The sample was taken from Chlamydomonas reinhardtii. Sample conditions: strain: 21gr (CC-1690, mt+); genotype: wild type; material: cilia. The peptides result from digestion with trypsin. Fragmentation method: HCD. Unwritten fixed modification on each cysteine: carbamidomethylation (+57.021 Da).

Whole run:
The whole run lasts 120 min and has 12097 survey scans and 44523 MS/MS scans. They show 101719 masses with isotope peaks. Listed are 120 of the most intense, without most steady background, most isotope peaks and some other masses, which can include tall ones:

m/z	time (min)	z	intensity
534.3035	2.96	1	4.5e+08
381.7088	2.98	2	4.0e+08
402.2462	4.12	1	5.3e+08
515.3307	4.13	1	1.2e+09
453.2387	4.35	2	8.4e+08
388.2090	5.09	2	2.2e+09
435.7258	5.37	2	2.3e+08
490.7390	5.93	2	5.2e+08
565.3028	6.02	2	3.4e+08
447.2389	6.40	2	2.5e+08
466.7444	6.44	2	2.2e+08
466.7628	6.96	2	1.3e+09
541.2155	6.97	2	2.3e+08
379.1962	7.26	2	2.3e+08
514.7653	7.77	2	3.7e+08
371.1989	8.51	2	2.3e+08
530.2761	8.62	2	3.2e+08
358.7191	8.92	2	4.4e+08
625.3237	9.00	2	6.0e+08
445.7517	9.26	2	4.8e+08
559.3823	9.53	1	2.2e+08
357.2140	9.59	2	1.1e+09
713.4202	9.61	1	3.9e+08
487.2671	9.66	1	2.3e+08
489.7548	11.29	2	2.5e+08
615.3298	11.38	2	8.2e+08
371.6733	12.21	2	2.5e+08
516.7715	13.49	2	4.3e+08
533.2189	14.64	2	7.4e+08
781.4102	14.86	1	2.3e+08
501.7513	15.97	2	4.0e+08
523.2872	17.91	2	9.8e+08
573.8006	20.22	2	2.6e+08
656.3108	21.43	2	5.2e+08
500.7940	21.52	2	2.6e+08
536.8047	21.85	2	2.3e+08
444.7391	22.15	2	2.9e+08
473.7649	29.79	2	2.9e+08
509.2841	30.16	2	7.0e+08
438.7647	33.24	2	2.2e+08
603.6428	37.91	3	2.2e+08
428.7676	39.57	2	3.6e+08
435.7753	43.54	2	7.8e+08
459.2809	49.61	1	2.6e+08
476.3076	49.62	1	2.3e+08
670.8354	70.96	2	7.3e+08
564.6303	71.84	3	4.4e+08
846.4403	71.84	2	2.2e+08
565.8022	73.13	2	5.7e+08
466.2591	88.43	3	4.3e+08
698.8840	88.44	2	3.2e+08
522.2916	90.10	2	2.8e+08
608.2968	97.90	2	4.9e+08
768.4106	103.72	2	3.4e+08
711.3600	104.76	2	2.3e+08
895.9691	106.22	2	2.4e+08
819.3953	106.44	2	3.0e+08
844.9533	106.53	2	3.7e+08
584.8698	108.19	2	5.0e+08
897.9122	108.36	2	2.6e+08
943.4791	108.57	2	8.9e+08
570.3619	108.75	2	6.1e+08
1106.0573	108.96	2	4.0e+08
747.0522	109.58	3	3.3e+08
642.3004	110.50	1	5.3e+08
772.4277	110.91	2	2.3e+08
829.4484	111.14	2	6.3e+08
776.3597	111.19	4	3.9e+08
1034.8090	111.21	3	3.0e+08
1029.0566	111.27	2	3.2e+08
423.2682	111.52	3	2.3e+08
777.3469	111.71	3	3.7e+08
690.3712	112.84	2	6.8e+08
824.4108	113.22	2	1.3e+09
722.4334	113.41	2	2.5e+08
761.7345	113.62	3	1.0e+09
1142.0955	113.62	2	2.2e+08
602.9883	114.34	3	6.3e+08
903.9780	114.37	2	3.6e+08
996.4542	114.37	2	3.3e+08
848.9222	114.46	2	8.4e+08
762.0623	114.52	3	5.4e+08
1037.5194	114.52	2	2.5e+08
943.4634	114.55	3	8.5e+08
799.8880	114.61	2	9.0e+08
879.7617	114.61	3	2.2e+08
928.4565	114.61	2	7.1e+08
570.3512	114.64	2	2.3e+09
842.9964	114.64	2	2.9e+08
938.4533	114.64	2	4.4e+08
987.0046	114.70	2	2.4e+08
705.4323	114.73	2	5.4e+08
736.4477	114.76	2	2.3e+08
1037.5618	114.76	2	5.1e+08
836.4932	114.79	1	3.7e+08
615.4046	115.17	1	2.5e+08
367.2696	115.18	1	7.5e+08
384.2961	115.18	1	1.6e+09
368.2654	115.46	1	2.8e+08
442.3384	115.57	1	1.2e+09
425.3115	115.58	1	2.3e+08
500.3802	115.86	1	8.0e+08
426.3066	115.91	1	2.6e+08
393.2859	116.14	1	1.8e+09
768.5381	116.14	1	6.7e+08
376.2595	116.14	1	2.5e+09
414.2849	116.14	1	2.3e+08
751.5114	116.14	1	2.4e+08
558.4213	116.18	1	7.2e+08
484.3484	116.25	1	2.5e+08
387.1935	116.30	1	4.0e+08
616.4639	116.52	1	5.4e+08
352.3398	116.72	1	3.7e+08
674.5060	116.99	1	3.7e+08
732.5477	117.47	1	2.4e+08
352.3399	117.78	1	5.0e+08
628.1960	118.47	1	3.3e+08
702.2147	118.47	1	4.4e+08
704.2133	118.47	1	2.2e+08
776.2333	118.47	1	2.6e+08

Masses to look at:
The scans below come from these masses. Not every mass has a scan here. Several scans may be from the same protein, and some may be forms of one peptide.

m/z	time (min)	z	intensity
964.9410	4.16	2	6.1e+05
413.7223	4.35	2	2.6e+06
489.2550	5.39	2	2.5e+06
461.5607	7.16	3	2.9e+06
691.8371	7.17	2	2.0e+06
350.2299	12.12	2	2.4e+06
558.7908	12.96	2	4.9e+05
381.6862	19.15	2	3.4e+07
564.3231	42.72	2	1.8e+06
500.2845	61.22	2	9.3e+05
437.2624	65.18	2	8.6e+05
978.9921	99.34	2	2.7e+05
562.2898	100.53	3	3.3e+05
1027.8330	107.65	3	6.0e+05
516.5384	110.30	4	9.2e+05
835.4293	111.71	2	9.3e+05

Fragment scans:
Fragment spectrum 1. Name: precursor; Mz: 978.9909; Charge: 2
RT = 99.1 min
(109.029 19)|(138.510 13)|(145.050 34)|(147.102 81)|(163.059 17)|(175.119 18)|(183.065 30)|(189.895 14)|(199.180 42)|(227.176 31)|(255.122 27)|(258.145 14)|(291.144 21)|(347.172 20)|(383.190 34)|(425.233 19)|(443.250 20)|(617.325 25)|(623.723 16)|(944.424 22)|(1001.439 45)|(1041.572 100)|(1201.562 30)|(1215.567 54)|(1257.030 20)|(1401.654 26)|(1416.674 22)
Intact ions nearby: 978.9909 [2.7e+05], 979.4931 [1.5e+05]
Best hit: LIESLAETVGPDDENVQK (highly likely)
Interpreted peaks:
199.180 a2
227.176 b2
258.145 y2-NH3
425.233 b4-H2O
443.250 b4
617.325 y5
944.424 y8
1001.439 y9
1201.562 y11
1401.654 y13

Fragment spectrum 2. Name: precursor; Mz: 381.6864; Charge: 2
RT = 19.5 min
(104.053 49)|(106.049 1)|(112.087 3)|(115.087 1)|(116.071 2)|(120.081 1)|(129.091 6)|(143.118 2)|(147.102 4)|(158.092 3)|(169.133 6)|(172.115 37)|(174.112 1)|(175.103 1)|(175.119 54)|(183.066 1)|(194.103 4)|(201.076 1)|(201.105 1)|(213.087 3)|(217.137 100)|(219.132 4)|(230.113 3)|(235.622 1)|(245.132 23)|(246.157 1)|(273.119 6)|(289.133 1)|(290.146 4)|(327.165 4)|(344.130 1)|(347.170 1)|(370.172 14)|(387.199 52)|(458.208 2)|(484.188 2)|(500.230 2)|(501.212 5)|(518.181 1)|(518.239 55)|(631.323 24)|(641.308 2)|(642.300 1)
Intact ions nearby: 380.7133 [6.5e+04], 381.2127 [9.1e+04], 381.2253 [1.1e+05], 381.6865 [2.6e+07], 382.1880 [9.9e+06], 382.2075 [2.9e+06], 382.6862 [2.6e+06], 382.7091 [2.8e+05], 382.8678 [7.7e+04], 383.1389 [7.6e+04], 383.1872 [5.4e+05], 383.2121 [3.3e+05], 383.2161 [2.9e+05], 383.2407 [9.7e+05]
Best hit: no reliable match

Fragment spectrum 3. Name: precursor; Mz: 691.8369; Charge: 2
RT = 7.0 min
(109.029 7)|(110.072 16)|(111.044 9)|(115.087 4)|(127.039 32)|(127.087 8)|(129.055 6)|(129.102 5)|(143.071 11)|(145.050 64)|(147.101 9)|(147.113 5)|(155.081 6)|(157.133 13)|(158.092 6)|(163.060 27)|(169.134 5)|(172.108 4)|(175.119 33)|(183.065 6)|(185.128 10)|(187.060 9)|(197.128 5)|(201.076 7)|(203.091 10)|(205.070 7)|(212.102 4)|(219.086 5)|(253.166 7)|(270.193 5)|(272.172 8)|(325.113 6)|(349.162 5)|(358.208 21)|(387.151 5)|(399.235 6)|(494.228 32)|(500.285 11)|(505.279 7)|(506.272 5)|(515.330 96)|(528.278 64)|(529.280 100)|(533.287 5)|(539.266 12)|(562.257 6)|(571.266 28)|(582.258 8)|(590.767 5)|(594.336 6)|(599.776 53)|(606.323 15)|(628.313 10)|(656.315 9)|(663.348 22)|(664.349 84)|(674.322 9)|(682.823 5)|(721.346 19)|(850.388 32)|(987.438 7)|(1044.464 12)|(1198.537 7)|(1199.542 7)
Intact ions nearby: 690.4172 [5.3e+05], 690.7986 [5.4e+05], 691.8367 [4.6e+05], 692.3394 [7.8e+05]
Best hit: ALGPGHEDTAASTR (almost certain)
Interpreted peaks:
110.072 imm(H)
157.133 a2
158.092 y1-NH3
175.119 y1
185.128 b2
212.102 int(GPG)
349.162 int(GPGH)
494.228 y9++
505.279 y5
533.287 b6
562.257 y11-H2O++
571.266 y11++
590.767 y12-H2O++
599.776 y12++
606.323 y6
656.315 y13++
682.823 precursor-H2O++
721.346 y7
850.388 y8
987.438 y9
1044.464 y10
1198.537 y12
1199.542 y12 iso1

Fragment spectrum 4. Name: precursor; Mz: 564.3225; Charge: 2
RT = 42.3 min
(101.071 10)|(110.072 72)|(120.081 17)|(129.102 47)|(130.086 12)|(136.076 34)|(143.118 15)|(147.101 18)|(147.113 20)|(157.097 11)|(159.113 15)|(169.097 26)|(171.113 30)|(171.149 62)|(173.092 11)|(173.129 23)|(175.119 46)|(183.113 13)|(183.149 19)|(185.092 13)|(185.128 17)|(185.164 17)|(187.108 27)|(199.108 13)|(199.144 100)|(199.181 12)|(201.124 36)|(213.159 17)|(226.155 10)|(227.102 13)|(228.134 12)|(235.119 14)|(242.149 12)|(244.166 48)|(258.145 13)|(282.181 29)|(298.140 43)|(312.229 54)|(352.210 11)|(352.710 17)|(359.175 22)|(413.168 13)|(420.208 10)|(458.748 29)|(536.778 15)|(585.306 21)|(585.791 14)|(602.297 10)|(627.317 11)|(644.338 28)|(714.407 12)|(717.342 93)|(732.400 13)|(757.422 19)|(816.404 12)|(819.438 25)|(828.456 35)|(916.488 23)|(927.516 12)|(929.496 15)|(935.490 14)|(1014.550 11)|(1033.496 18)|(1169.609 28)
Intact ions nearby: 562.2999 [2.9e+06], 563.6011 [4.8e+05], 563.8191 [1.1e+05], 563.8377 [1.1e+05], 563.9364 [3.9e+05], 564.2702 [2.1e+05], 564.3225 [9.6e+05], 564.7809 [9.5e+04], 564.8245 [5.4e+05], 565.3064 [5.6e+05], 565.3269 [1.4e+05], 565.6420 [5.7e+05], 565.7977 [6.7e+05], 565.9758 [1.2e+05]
Best hit: LSVALNSAQPK (highly likely)
Interpreted peaks:
101.071 imm(Q)
129.102 y1-H2O
130.086 y1-NH3
147.113 y1
173.129 a2
183.113 b2-H2O
201.124 b2
226.155 y2-H2O
244.166 y2
282.181 b3-H2O
627.317 y6-NH3
644.338 y6
757.422 y7
828.456 y8
927.516 y9
1014.550 y10
Likely co-fragmented peptide: VVLVPAEDASK (2+), giving b2 199.144, b3 312.229, y4 420.208, y7 717.342, y9 929.496

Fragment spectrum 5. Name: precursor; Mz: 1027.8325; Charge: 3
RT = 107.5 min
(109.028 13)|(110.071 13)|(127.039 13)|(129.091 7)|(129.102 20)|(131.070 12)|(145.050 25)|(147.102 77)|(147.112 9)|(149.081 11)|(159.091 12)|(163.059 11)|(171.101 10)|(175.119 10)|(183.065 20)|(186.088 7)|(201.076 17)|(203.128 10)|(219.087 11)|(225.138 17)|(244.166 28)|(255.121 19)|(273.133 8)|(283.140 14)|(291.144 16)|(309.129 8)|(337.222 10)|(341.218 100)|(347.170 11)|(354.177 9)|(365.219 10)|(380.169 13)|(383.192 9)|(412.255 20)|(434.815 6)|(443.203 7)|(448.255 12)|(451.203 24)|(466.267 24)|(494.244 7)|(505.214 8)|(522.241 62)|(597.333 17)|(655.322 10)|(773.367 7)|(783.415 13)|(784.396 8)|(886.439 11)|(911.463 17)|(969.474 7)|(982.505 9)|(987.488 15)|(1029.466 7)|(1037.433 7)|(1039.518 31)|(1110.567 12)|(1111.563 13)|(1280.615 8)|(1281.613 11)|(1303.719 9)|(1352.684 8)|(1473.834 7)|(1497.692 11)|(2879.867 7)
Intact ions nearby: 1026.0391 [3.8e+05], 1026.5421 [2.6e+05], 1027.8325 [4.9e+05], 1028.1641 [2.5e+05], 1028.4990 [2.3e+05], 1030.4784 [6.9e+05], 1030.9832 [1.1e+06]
Best hit: GNHAAAPPGITPANAGWDTGNAGAGAWGQAPPK at M+1 (highly likely)
Interpreted peaks:
110.071 imm(H)
129.102 y1-H2O
147.112 y1
159.091 imm(W)
186.088 int(AN)
244.166 y2
283.140 int(PAN)
309.129 b3
341.218 y3
354.177 int(PANA)
365.219 int(PPGI)
380.169 b4
412.255 y4
443.203 int(AWGQ)
451.203 b5
466.267 int(PPGIT)
494.244 a6
505.214 b6-NH3
522.241 b6
597.333 y6
773.367 b9
783.415 y7
886.439 b10
911.463 y9
969.474 b11-H2O
982.505 y10
987.488 b11
1039.518 y11
1110.567 y12
1111.563 y12 iso1
1281.613 y14
1497.692 y16

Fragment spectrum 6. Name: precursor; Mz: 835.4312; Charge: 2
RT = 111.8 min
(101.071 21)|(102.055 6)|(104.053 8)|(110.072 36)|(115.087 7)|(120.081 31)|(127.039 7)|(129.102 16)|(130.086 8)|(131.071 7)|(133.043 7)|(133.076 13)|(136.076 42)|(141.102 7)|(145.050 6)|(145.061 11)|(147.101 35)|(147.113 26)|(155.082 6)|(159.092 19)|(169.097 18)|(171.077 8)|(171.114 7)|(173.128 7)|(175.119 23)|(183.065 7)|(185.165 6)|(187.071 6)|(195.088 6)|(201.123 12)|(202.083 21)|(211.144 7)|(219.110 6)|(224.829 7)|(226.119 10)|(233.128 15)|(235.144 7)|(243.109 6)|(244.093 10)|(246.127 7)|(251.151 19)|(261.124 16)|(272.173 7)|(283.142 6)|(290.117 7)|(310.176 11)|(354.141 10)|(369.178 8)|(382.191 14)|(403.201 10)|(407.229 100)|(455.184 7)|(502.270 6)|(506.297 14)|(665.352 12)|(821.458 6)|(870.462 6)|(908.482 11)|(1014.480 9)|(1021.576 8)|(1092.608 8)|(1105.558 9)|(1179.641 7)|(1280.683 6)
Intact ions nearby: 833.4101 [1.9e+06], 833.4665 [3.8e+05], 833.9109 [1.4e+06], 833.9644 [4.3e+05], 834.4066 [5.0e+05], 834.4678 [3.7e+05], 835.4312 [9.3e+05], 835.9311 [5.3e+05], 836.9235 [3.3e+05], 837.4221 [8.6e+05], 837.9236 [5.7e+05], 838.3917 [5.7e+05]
Best hit: SGGSTTSAISAMLVPYK (almost certain)
Interpreted peaks:
104.053 imm(M)
129.102 y1-H2O
130.086 y1-NH3
136.076 imm(Y)
145.061 b2
147.113 y1
202.083 b3
290.117 int(SAM)
310.176 y2
403.201 int(ISAM)
407.229 y3
506.297 y4
821.458 y7
908.482 y8
1021.576 y9
1092.608 y10
1179.641 y11
1280.683 y12

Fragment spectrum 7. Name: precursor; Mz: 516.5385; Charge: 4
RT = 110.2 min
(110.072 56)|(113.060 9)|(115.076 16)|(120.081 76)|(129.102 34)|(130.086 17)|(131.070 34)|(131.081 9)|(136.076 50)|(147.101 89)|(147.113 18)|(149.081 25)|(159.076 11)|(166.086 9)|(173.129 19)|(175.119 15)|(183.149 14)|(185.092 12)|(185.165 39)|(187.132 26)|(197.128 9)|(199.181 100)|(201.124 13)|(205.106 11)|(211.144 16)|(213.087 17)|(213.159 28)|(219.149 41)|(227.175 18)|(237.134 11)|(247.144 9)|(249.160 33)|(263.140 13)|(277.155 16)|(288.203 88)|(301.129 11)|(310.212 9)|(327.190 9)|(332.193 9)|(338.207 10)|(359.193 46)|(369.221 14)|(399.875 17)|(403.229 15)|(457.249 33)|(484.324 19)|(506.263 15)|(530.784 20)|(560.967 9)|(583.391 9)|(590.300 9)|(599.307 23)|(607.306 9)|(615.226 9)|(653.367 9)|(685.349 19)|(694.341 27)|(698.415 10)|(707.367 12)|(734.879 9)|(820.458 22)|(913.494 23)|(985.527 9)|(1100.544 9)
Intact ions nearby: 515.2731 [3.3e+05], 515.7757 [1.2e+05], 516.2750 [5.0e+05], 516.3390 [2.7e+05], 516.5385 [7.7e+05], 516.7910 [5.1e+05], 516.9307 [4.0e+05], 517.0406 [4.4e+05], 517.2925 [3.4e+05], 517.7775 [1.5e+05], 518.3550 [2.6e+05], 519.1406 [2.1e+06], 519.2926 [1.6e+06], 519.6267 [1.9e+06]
Best hit: LITGPLVHYSDLTHLAGQK (highly likely)
Interpreted peaks:
110.072 imm(H)
129.102 y1-H2O
130.086 y1-NH3
136.076 imm(Y)
147.113 y1
199.181 a2
227.175 b2
310.212 b3-H2O
327.190 y6++
332.193 y3
403.229 y4
653.367 y6
685.349 y12++
734.879 y13++

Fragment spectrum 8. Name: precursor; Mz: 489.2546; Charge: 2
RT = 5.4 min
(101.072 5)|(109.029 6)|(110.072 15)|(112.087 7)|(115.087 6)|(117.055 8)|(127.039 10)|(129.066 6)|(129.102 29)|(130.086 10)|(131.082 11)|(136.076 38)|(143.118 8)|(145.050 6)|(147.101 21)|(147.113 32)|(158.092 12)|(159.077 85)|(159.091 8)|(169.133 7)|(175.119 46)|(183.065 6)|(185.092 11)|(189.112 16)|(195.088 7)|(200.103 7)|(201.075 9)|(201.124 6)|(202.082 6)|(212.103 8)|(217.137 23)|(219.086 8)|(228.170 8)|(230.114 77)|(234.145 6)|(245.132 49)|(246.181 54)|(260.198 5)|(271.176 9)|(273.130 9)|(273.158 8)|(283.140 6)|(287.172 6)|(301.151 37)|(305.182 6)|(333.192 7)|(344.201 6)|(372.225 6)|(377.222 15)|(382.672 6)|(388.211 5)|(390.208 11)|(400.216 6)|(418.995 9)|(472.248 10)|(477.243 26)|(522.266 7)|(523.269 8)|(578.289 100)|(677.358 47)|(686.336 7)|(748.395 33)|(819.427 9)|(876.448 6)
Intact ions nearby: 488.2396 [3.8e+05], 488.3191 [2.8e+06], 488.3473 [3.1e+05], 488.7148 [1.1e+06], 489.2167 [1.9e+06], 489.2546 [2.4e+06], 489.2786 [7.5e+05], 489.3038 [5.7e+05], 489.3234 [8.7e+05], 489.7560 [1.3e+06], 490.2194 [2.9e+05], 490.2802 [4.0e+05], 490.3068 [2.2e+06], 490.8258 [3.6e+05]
Best hit: TGAAVTSSAGR (almost certain)
Interpreted peaks:
101.072 int(GA-CO)
112.087 imm(R-NH3)
129.066 int(GA)
131.082 a2
158.092 y1-NH3
159.077 b2
175.119 y1
200.103 int(GAA)
201.124 int(VT)
212.103 b3-H2O
230.114 b3
273.158 a4
283.140 b4-H2O
301.151 b4
372.225 a5
390.208 y4
400.216 b5
477.243 y5
578.289 y6
677.358 y7
748.395 y8
819.427 y9
876.448 y10

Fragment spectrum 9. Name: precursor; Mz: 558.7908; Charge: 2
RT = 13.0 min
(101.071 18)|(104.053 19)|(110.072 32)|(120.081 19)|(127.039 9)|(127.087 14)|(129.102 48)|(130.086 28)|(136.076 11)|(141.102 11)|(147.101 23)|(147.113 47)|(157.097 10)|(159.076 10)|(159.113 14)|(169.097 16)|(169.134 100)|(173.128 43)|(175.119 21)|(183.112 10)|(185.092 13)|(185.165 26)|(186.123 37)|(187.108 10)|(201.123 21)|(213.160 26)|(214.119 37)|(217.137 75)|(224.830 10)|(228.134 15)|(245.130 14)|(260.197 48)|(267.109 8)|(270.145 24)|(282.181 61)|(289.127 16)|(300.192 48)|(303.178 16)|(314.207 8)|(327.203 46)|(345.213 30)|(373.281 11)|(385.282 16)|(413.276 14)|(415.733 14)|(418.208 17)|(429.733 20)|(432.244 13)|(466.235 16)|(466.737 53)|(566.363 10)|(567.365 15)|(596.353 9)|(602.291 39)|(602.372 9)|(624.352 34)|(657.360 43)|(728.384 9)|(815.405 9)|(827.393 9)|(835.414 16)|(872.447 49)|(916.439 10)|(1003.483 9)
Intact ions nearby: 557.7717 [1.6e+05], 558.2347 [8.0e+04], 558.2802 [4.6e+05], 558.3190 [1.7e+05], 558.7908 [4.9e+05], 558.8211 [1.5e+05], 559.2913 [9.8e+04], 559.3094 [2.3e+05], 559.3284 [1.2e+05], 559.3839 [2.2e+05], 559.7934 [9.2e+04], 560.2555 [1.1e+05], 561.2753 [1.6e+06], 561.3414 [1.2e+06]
Best hit: LMGSAPQSPTK (almost certain)
Interpreted peaks:
101.071 imm(Q)
104.053 imm(M)
129.102 y1-H2O
130.086 y1-NH3
147.113 y1
217.137 a2
245.130 b2
327.203 y3-H2O
345.213 y3
432.244 y4
657.360 y6
728.384 y7
872.447 y9
1003.483 y10

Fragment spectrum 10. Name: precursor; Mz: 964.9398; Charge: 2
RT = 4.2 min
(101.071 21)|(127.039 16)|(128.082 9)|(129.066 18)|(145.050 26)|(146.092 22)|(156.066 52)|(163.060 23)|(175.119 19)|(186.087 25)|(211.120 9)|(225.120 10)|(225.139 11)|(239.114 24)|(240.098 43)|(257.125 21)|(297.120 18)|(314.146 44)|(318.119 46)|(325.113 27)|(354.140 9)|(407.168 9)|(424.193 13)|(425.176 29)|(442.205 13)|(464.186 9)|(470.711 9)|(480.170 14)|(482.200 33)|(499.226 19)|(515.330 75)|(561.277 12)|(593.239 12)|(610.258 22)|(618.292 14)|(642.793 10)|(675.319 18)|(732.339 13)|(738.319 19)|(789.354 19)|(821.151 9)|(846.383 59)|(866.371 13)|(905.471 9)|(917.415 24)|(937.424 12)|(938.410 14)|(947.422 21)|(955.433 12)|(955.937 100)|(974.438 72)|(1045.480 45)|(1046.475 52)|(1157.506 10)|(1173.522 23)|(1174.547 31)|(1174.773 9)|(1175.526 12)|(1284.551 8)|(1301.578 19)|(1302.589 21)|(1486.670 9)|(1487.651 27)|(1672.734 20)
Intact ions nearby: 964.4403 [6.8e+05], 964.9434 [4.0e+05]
Best hit: QQGQGQQ[Deamidated]QAGAGGGGGGGGGGTR (about even) / QQGQGQQQAGAGGGGGGGGGGTR at M+1 (less likely) / QQGQGQ[Deamidated]QQAGAGGGGGGGGGGTR (less likely)
Interpreted peaks for the first candidate:
101.071 a1
129.066 int(AG)
175.119 y1
186.087 int(QG)
239.114 b2-H2O
240.098 b2-NH3
257.125 b2
297.120 b3-NH3
314.146 b3
424.193 b4-H2O
425.176 b4-NH3
442.205 b4
482.200 b5-NH3
499.226 b5
561.277 y7
610.258 b6-NH3
618.292 y8
642.793 y17-H2O++
675.319 y9
732.339 y10
738.319 b7-H2O
789.354 y11
846.383 y12
866.371 b8-H2O
917.415 y13
937.424 b9-H2O
938.410 b9-NH3
955.433 b9
955.937 precursor-H2O++
974.438 y14
1045.480 y15
1046.475 y15 iso1
1173.522 y16
1284.551 y17-H2O
1302.589 y17
1487.651 y19
1672.734 y21

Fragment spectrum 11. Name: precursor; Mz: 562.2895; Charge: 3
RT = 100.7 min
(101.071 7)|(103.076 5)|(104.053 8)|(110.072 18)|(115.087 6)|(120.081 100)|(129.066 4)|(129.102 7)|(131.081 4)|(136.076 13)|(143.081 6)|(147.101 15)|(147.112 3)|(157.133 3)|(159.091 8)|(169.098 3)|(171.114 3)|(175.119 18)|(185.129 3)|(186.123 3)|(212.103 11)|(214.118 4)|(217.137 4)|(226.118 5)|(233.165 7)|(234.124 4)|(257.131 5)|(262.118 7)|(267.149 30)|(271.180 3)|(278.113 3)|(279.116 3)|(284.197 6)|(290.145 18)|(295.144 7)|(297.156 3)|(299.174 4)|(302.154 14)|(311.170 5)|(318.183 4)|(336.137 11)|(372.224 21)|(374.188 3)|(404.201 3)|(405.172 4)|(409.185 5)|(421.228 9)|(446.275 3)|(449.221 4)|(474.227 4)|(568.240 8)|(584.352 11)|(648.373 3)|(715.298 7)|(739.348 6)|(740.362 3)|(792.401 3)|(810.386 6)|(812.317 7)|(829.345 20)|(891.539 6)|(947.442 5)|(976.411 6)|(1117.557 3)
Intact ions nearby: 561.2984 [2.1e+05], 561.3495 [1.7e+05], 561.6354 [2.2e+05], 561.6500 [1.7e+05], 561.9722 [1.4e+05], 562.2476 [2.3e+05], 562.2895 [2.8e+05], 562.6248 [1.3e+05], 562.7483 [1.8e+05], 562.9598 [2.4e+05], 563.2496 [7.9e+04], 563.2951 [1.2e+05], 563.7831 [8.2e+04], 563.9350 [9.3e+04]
Best hit: GTPNVVAVHAWSGSFR (highly likely)
Interpreted peaks:
110.072 imm(H)
120.081 imm(F)
131.081 a2
159.091 imm(W)
175.119 y1
311.170 int(PNV)
449.221 y4-NH3
474.227 y8++
739.348 y6
810.386 y7
947.442 y8
1117.557 y10

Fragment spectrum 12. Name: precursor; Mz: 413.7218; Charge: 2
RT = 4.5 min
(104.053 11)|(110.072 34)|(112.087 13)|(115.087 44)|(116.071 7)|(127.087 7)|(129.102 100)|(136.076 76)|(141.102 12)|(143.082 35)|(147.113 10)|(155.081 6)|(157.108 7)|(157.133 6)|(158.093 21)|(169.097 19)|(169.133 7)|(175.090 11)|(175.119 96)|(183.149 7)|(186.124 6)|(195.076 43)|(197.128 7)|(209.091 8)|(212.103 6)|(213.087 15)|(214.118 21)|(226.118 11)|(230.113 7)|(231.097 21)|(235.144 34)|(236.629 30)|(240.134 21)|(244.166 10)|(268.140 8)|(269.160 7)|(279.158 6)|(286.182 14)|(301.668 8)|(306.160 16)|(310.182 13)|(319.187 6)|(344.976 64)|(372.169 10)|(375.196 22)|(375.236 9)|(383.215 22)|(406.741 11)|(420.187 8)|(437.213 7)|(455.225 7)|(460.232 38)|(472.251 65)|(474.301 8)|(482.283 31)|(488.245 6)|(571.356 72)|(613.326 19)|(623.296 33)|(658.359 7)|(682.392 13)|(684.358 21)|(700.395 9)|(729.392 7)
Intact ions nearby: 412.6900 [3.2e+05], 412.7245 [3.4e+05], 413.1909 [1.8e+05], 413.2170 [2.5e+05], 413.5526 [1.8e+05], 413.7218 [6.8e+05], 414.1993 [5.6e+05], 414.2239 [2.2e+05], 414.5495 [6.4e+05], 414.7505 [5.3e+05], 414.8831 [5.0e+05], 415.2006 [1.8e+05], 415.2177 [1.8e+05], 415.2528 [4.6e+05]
Best hit: AAAMVAHR (almost certain)
Interpreted peaks:
104.053 imm(M)
110.072 imm(H)
112.087 imm(R-NH3)
115.087 a2
143.082 b2
157.108 y1-H2O
158.093 y1-NH3
175.119 y1
186.124 a3
214.118 b3
383.215 y3
482.283 y4
613.326 y5
684.358 y6

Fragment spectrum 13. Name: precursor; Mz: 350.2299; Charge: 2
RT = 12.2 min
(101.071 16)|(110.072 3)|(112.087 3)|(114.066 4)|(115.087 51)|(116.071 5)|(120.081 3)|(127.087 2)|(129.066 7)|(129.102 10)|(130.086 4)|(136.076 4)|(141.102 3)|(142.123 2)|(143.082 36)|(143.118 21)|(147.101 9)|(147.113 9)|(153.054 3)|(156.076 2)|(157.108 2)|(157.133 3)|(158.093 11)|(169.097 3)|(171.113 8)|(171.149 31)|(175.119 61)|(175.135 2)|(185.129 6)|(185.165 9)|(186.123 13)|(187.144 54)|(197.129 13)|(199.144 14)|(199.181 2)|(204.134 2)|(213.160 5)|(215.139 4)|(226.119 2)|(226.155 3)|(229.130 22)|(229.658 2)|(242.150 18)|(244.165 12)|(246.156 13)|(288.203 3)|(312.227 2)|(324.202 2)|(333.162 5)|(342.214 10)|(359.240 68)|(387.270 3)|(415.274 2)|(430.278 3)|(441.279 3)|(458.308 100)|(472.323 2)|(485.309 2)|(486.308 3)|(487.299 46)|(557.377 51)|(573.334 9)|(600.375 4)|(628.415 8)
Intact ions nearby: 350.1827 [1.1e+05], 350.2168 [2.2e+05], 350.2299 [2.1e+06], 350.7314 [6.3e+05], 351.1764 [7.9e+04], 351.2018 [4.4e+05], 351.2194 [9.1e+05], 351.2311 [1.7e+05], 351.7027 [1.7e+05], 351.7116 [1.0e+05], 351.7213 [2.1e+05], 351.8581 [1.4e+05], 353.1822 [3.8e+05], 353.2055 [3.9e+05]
Best hit: AAVAVLR (more likely than not) / AVAVALR (less likely)
More than one sequence is compatible with the scan.
Interpreted peaks for the first candidate:
112.087 imm(R-NH3)
115.087 a2
143.082 b2
143.118 int(AV-CO)
157.108 y1-H2O
158.093 y1-NH3
171.113 int(AV)
175.119 y1
185.165 int(VL-CO)
213.160 int(VL)
229.658 y4++
242.150 b3
288.203 y2
387.270 y3
441.279 y4-NH3
458.308 y4
557.377 y5
628.415 y6

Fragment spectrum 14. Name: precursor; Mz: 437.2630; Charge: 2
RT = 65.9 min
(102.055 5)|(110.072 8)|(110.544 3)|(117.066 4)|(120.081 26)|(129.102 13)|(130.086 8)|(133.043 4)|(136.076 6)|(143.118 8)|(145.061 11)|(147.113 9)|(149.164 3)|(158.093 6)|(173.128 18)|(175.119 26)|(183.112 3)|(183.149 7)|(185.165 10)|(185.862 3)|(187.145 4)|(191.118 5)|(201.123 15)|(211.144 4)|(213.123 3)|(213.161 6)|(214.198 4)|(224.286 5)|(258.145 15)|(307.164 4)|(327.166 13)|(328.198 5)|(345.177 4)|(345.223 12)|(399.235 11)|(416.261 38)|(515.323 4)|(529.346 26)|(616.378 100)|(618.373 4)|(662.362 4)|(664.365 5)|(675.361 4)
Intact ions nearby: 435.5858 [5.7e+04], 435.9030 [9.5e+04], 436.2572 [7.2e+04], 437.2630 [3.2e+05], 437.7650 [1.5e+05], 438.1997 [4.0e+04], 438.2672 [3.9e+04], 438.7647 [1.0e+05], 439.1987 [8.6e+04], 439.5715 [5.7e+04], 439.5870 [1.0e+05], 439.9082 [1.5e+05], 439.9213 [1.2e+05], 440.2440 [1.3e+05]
Best hit: SGISIAGLR (almost certain)
Interpreted peaks:
117.066 a2
145.061 b2
158.093 y1-NH3
173.128 int(IS-CO)
175.119 y1
183.112 int(IS-H2O)
201.123 int(IS)
258.145 b3
327.166 b4-H2O
328.198 y3-NH3
345.177 b4
345.223 y3
399.235 y4-NH3
416.261 y4
529.346 y5
616.378 y6

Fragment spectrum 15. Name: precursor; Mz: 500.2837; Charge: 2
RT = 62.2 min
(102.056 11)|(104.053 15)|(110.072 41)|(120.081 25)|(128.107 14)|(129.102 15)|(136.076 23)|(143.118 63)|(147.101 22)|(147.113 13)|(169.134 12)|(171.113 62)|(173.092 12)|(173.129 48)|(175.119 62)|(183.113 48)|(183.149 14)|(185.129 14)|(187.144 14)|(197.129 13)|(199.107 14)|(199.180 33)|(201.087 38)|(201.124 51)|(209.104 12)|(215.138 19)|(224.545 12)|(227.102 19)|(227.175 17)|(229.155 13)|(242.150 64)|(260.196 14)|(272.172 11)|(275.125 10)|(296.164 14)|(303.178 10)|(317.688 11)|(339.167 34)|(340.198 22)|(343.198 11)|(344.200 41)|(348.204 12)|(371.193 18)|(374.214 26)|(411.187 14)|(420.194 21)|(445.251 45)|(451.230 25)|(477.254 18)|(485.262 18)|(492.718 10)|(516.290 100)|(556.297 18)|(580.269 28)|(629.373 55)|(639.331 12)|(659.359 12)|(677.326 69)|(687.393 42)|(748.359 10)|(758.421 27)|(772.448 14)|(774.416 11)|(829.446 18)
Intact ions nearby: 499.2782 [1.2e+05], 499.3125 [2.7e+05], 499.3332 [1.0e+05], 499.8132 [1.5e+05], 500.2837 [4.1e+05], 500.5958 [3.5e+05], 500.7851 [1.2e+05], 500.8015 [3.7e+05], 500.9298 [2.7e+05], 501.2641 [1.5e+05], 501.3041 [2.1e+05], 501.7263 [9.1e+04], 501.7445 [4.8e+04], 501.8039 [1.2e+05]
Best hit: GLAEIAAAAGR (almost certain)
Interpreted peaks:
102.056 imm(E)
143.118 a2
171.113 b2
175.119 y1
242.150 b3
303.178 y3
343.198 a4
371.193 b4
374.214 y4
445.251 y5
516.290 y6
629.373 y7
758.421 y8
829.446 y9

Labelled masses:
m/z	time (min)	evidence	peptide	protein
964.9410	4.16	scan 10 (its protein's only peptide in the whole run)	QQGQGQQ[Deamidated]QAGAGGGGGGGGGGTR (modification uncertain)	Uncharacterized protein (A0A2K3DUC2) (rests on one peptide)
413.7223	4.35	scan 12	AAAMVAHR	Uncharacterized protein (A0A2K3DW27)
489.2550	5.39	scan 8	TGAAVTSSAGR	Uncharacterized protein (A0A2K3DW27)
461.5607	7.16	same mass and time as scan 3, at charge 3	ALGPGHEDTAASTR	Uncharacterized protein (A0A2K3DW27)
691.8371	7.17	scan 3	ALGPGHEDTAASTR	Uncharacterized protein (A0A2K3DW27)
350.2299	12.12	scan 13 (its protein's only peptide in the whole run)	AAVAVLR (uncertain)	Uncharacterized protein (A0A2K3CUE6), if the peptide is right (rests on one peptide)
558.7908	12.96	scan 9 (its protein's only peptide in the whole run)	LMGSAPQSPTK	Uncharacterized protein (A0A2K3DUC2) (rests on one peptide)
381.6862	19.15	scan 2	not assigned	-
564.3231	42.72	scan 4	LSVALNSAQPK	-
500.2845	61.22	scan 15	GLAEIAAAAGR	Uncharacterized protein (A0A2K3DW27)
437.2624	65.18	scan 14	SGISIAGLR	Uncharacterized protein (A0A2K3DW27)
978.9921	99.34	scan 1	LIESLAETVGPDDENVQK	Uncharacterized protein (A0A2K3DW27)
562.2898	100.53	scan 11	GTPNVVAVHAWSGSFR	Uncharacterized protein (A0A2K3DW27)
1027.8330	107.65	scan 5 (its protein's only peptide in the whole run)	GNHAAAPPGITPANAGWDTGNAGAGAWGQAPPK at M+1	Transmembrane protein (A0A2K3DF75) (rests on one peptide)
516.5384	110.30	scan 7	LITGPLVHYSDLTHLAGQK	Nicastrin (A0A2K3DQH1)
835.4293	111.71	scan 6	SGGSTTSAISAMLVPYK	Uncharacterized protein (A0A2K3DW27)

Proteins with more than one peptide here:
- Scans 1, 3, 6, 8, 11, 12, 14 and 15: 8 peptides of Uncharacterized protein (CHLRE_03g156700v5, A0A2K3DW27). These scans cover residues 7-15, 59-74, 909-922, 1029-1047, 1100-1117, 1201-1217 and 1403-1413 of its 1755 residues.
- Scans 9 and 10: 2 peptides of Uncharacterized protein (CHLRE_04g222550v5, A0A2K3DUC2). These scans cover residues 140-150 and 1752-1774 of its 2246 residues.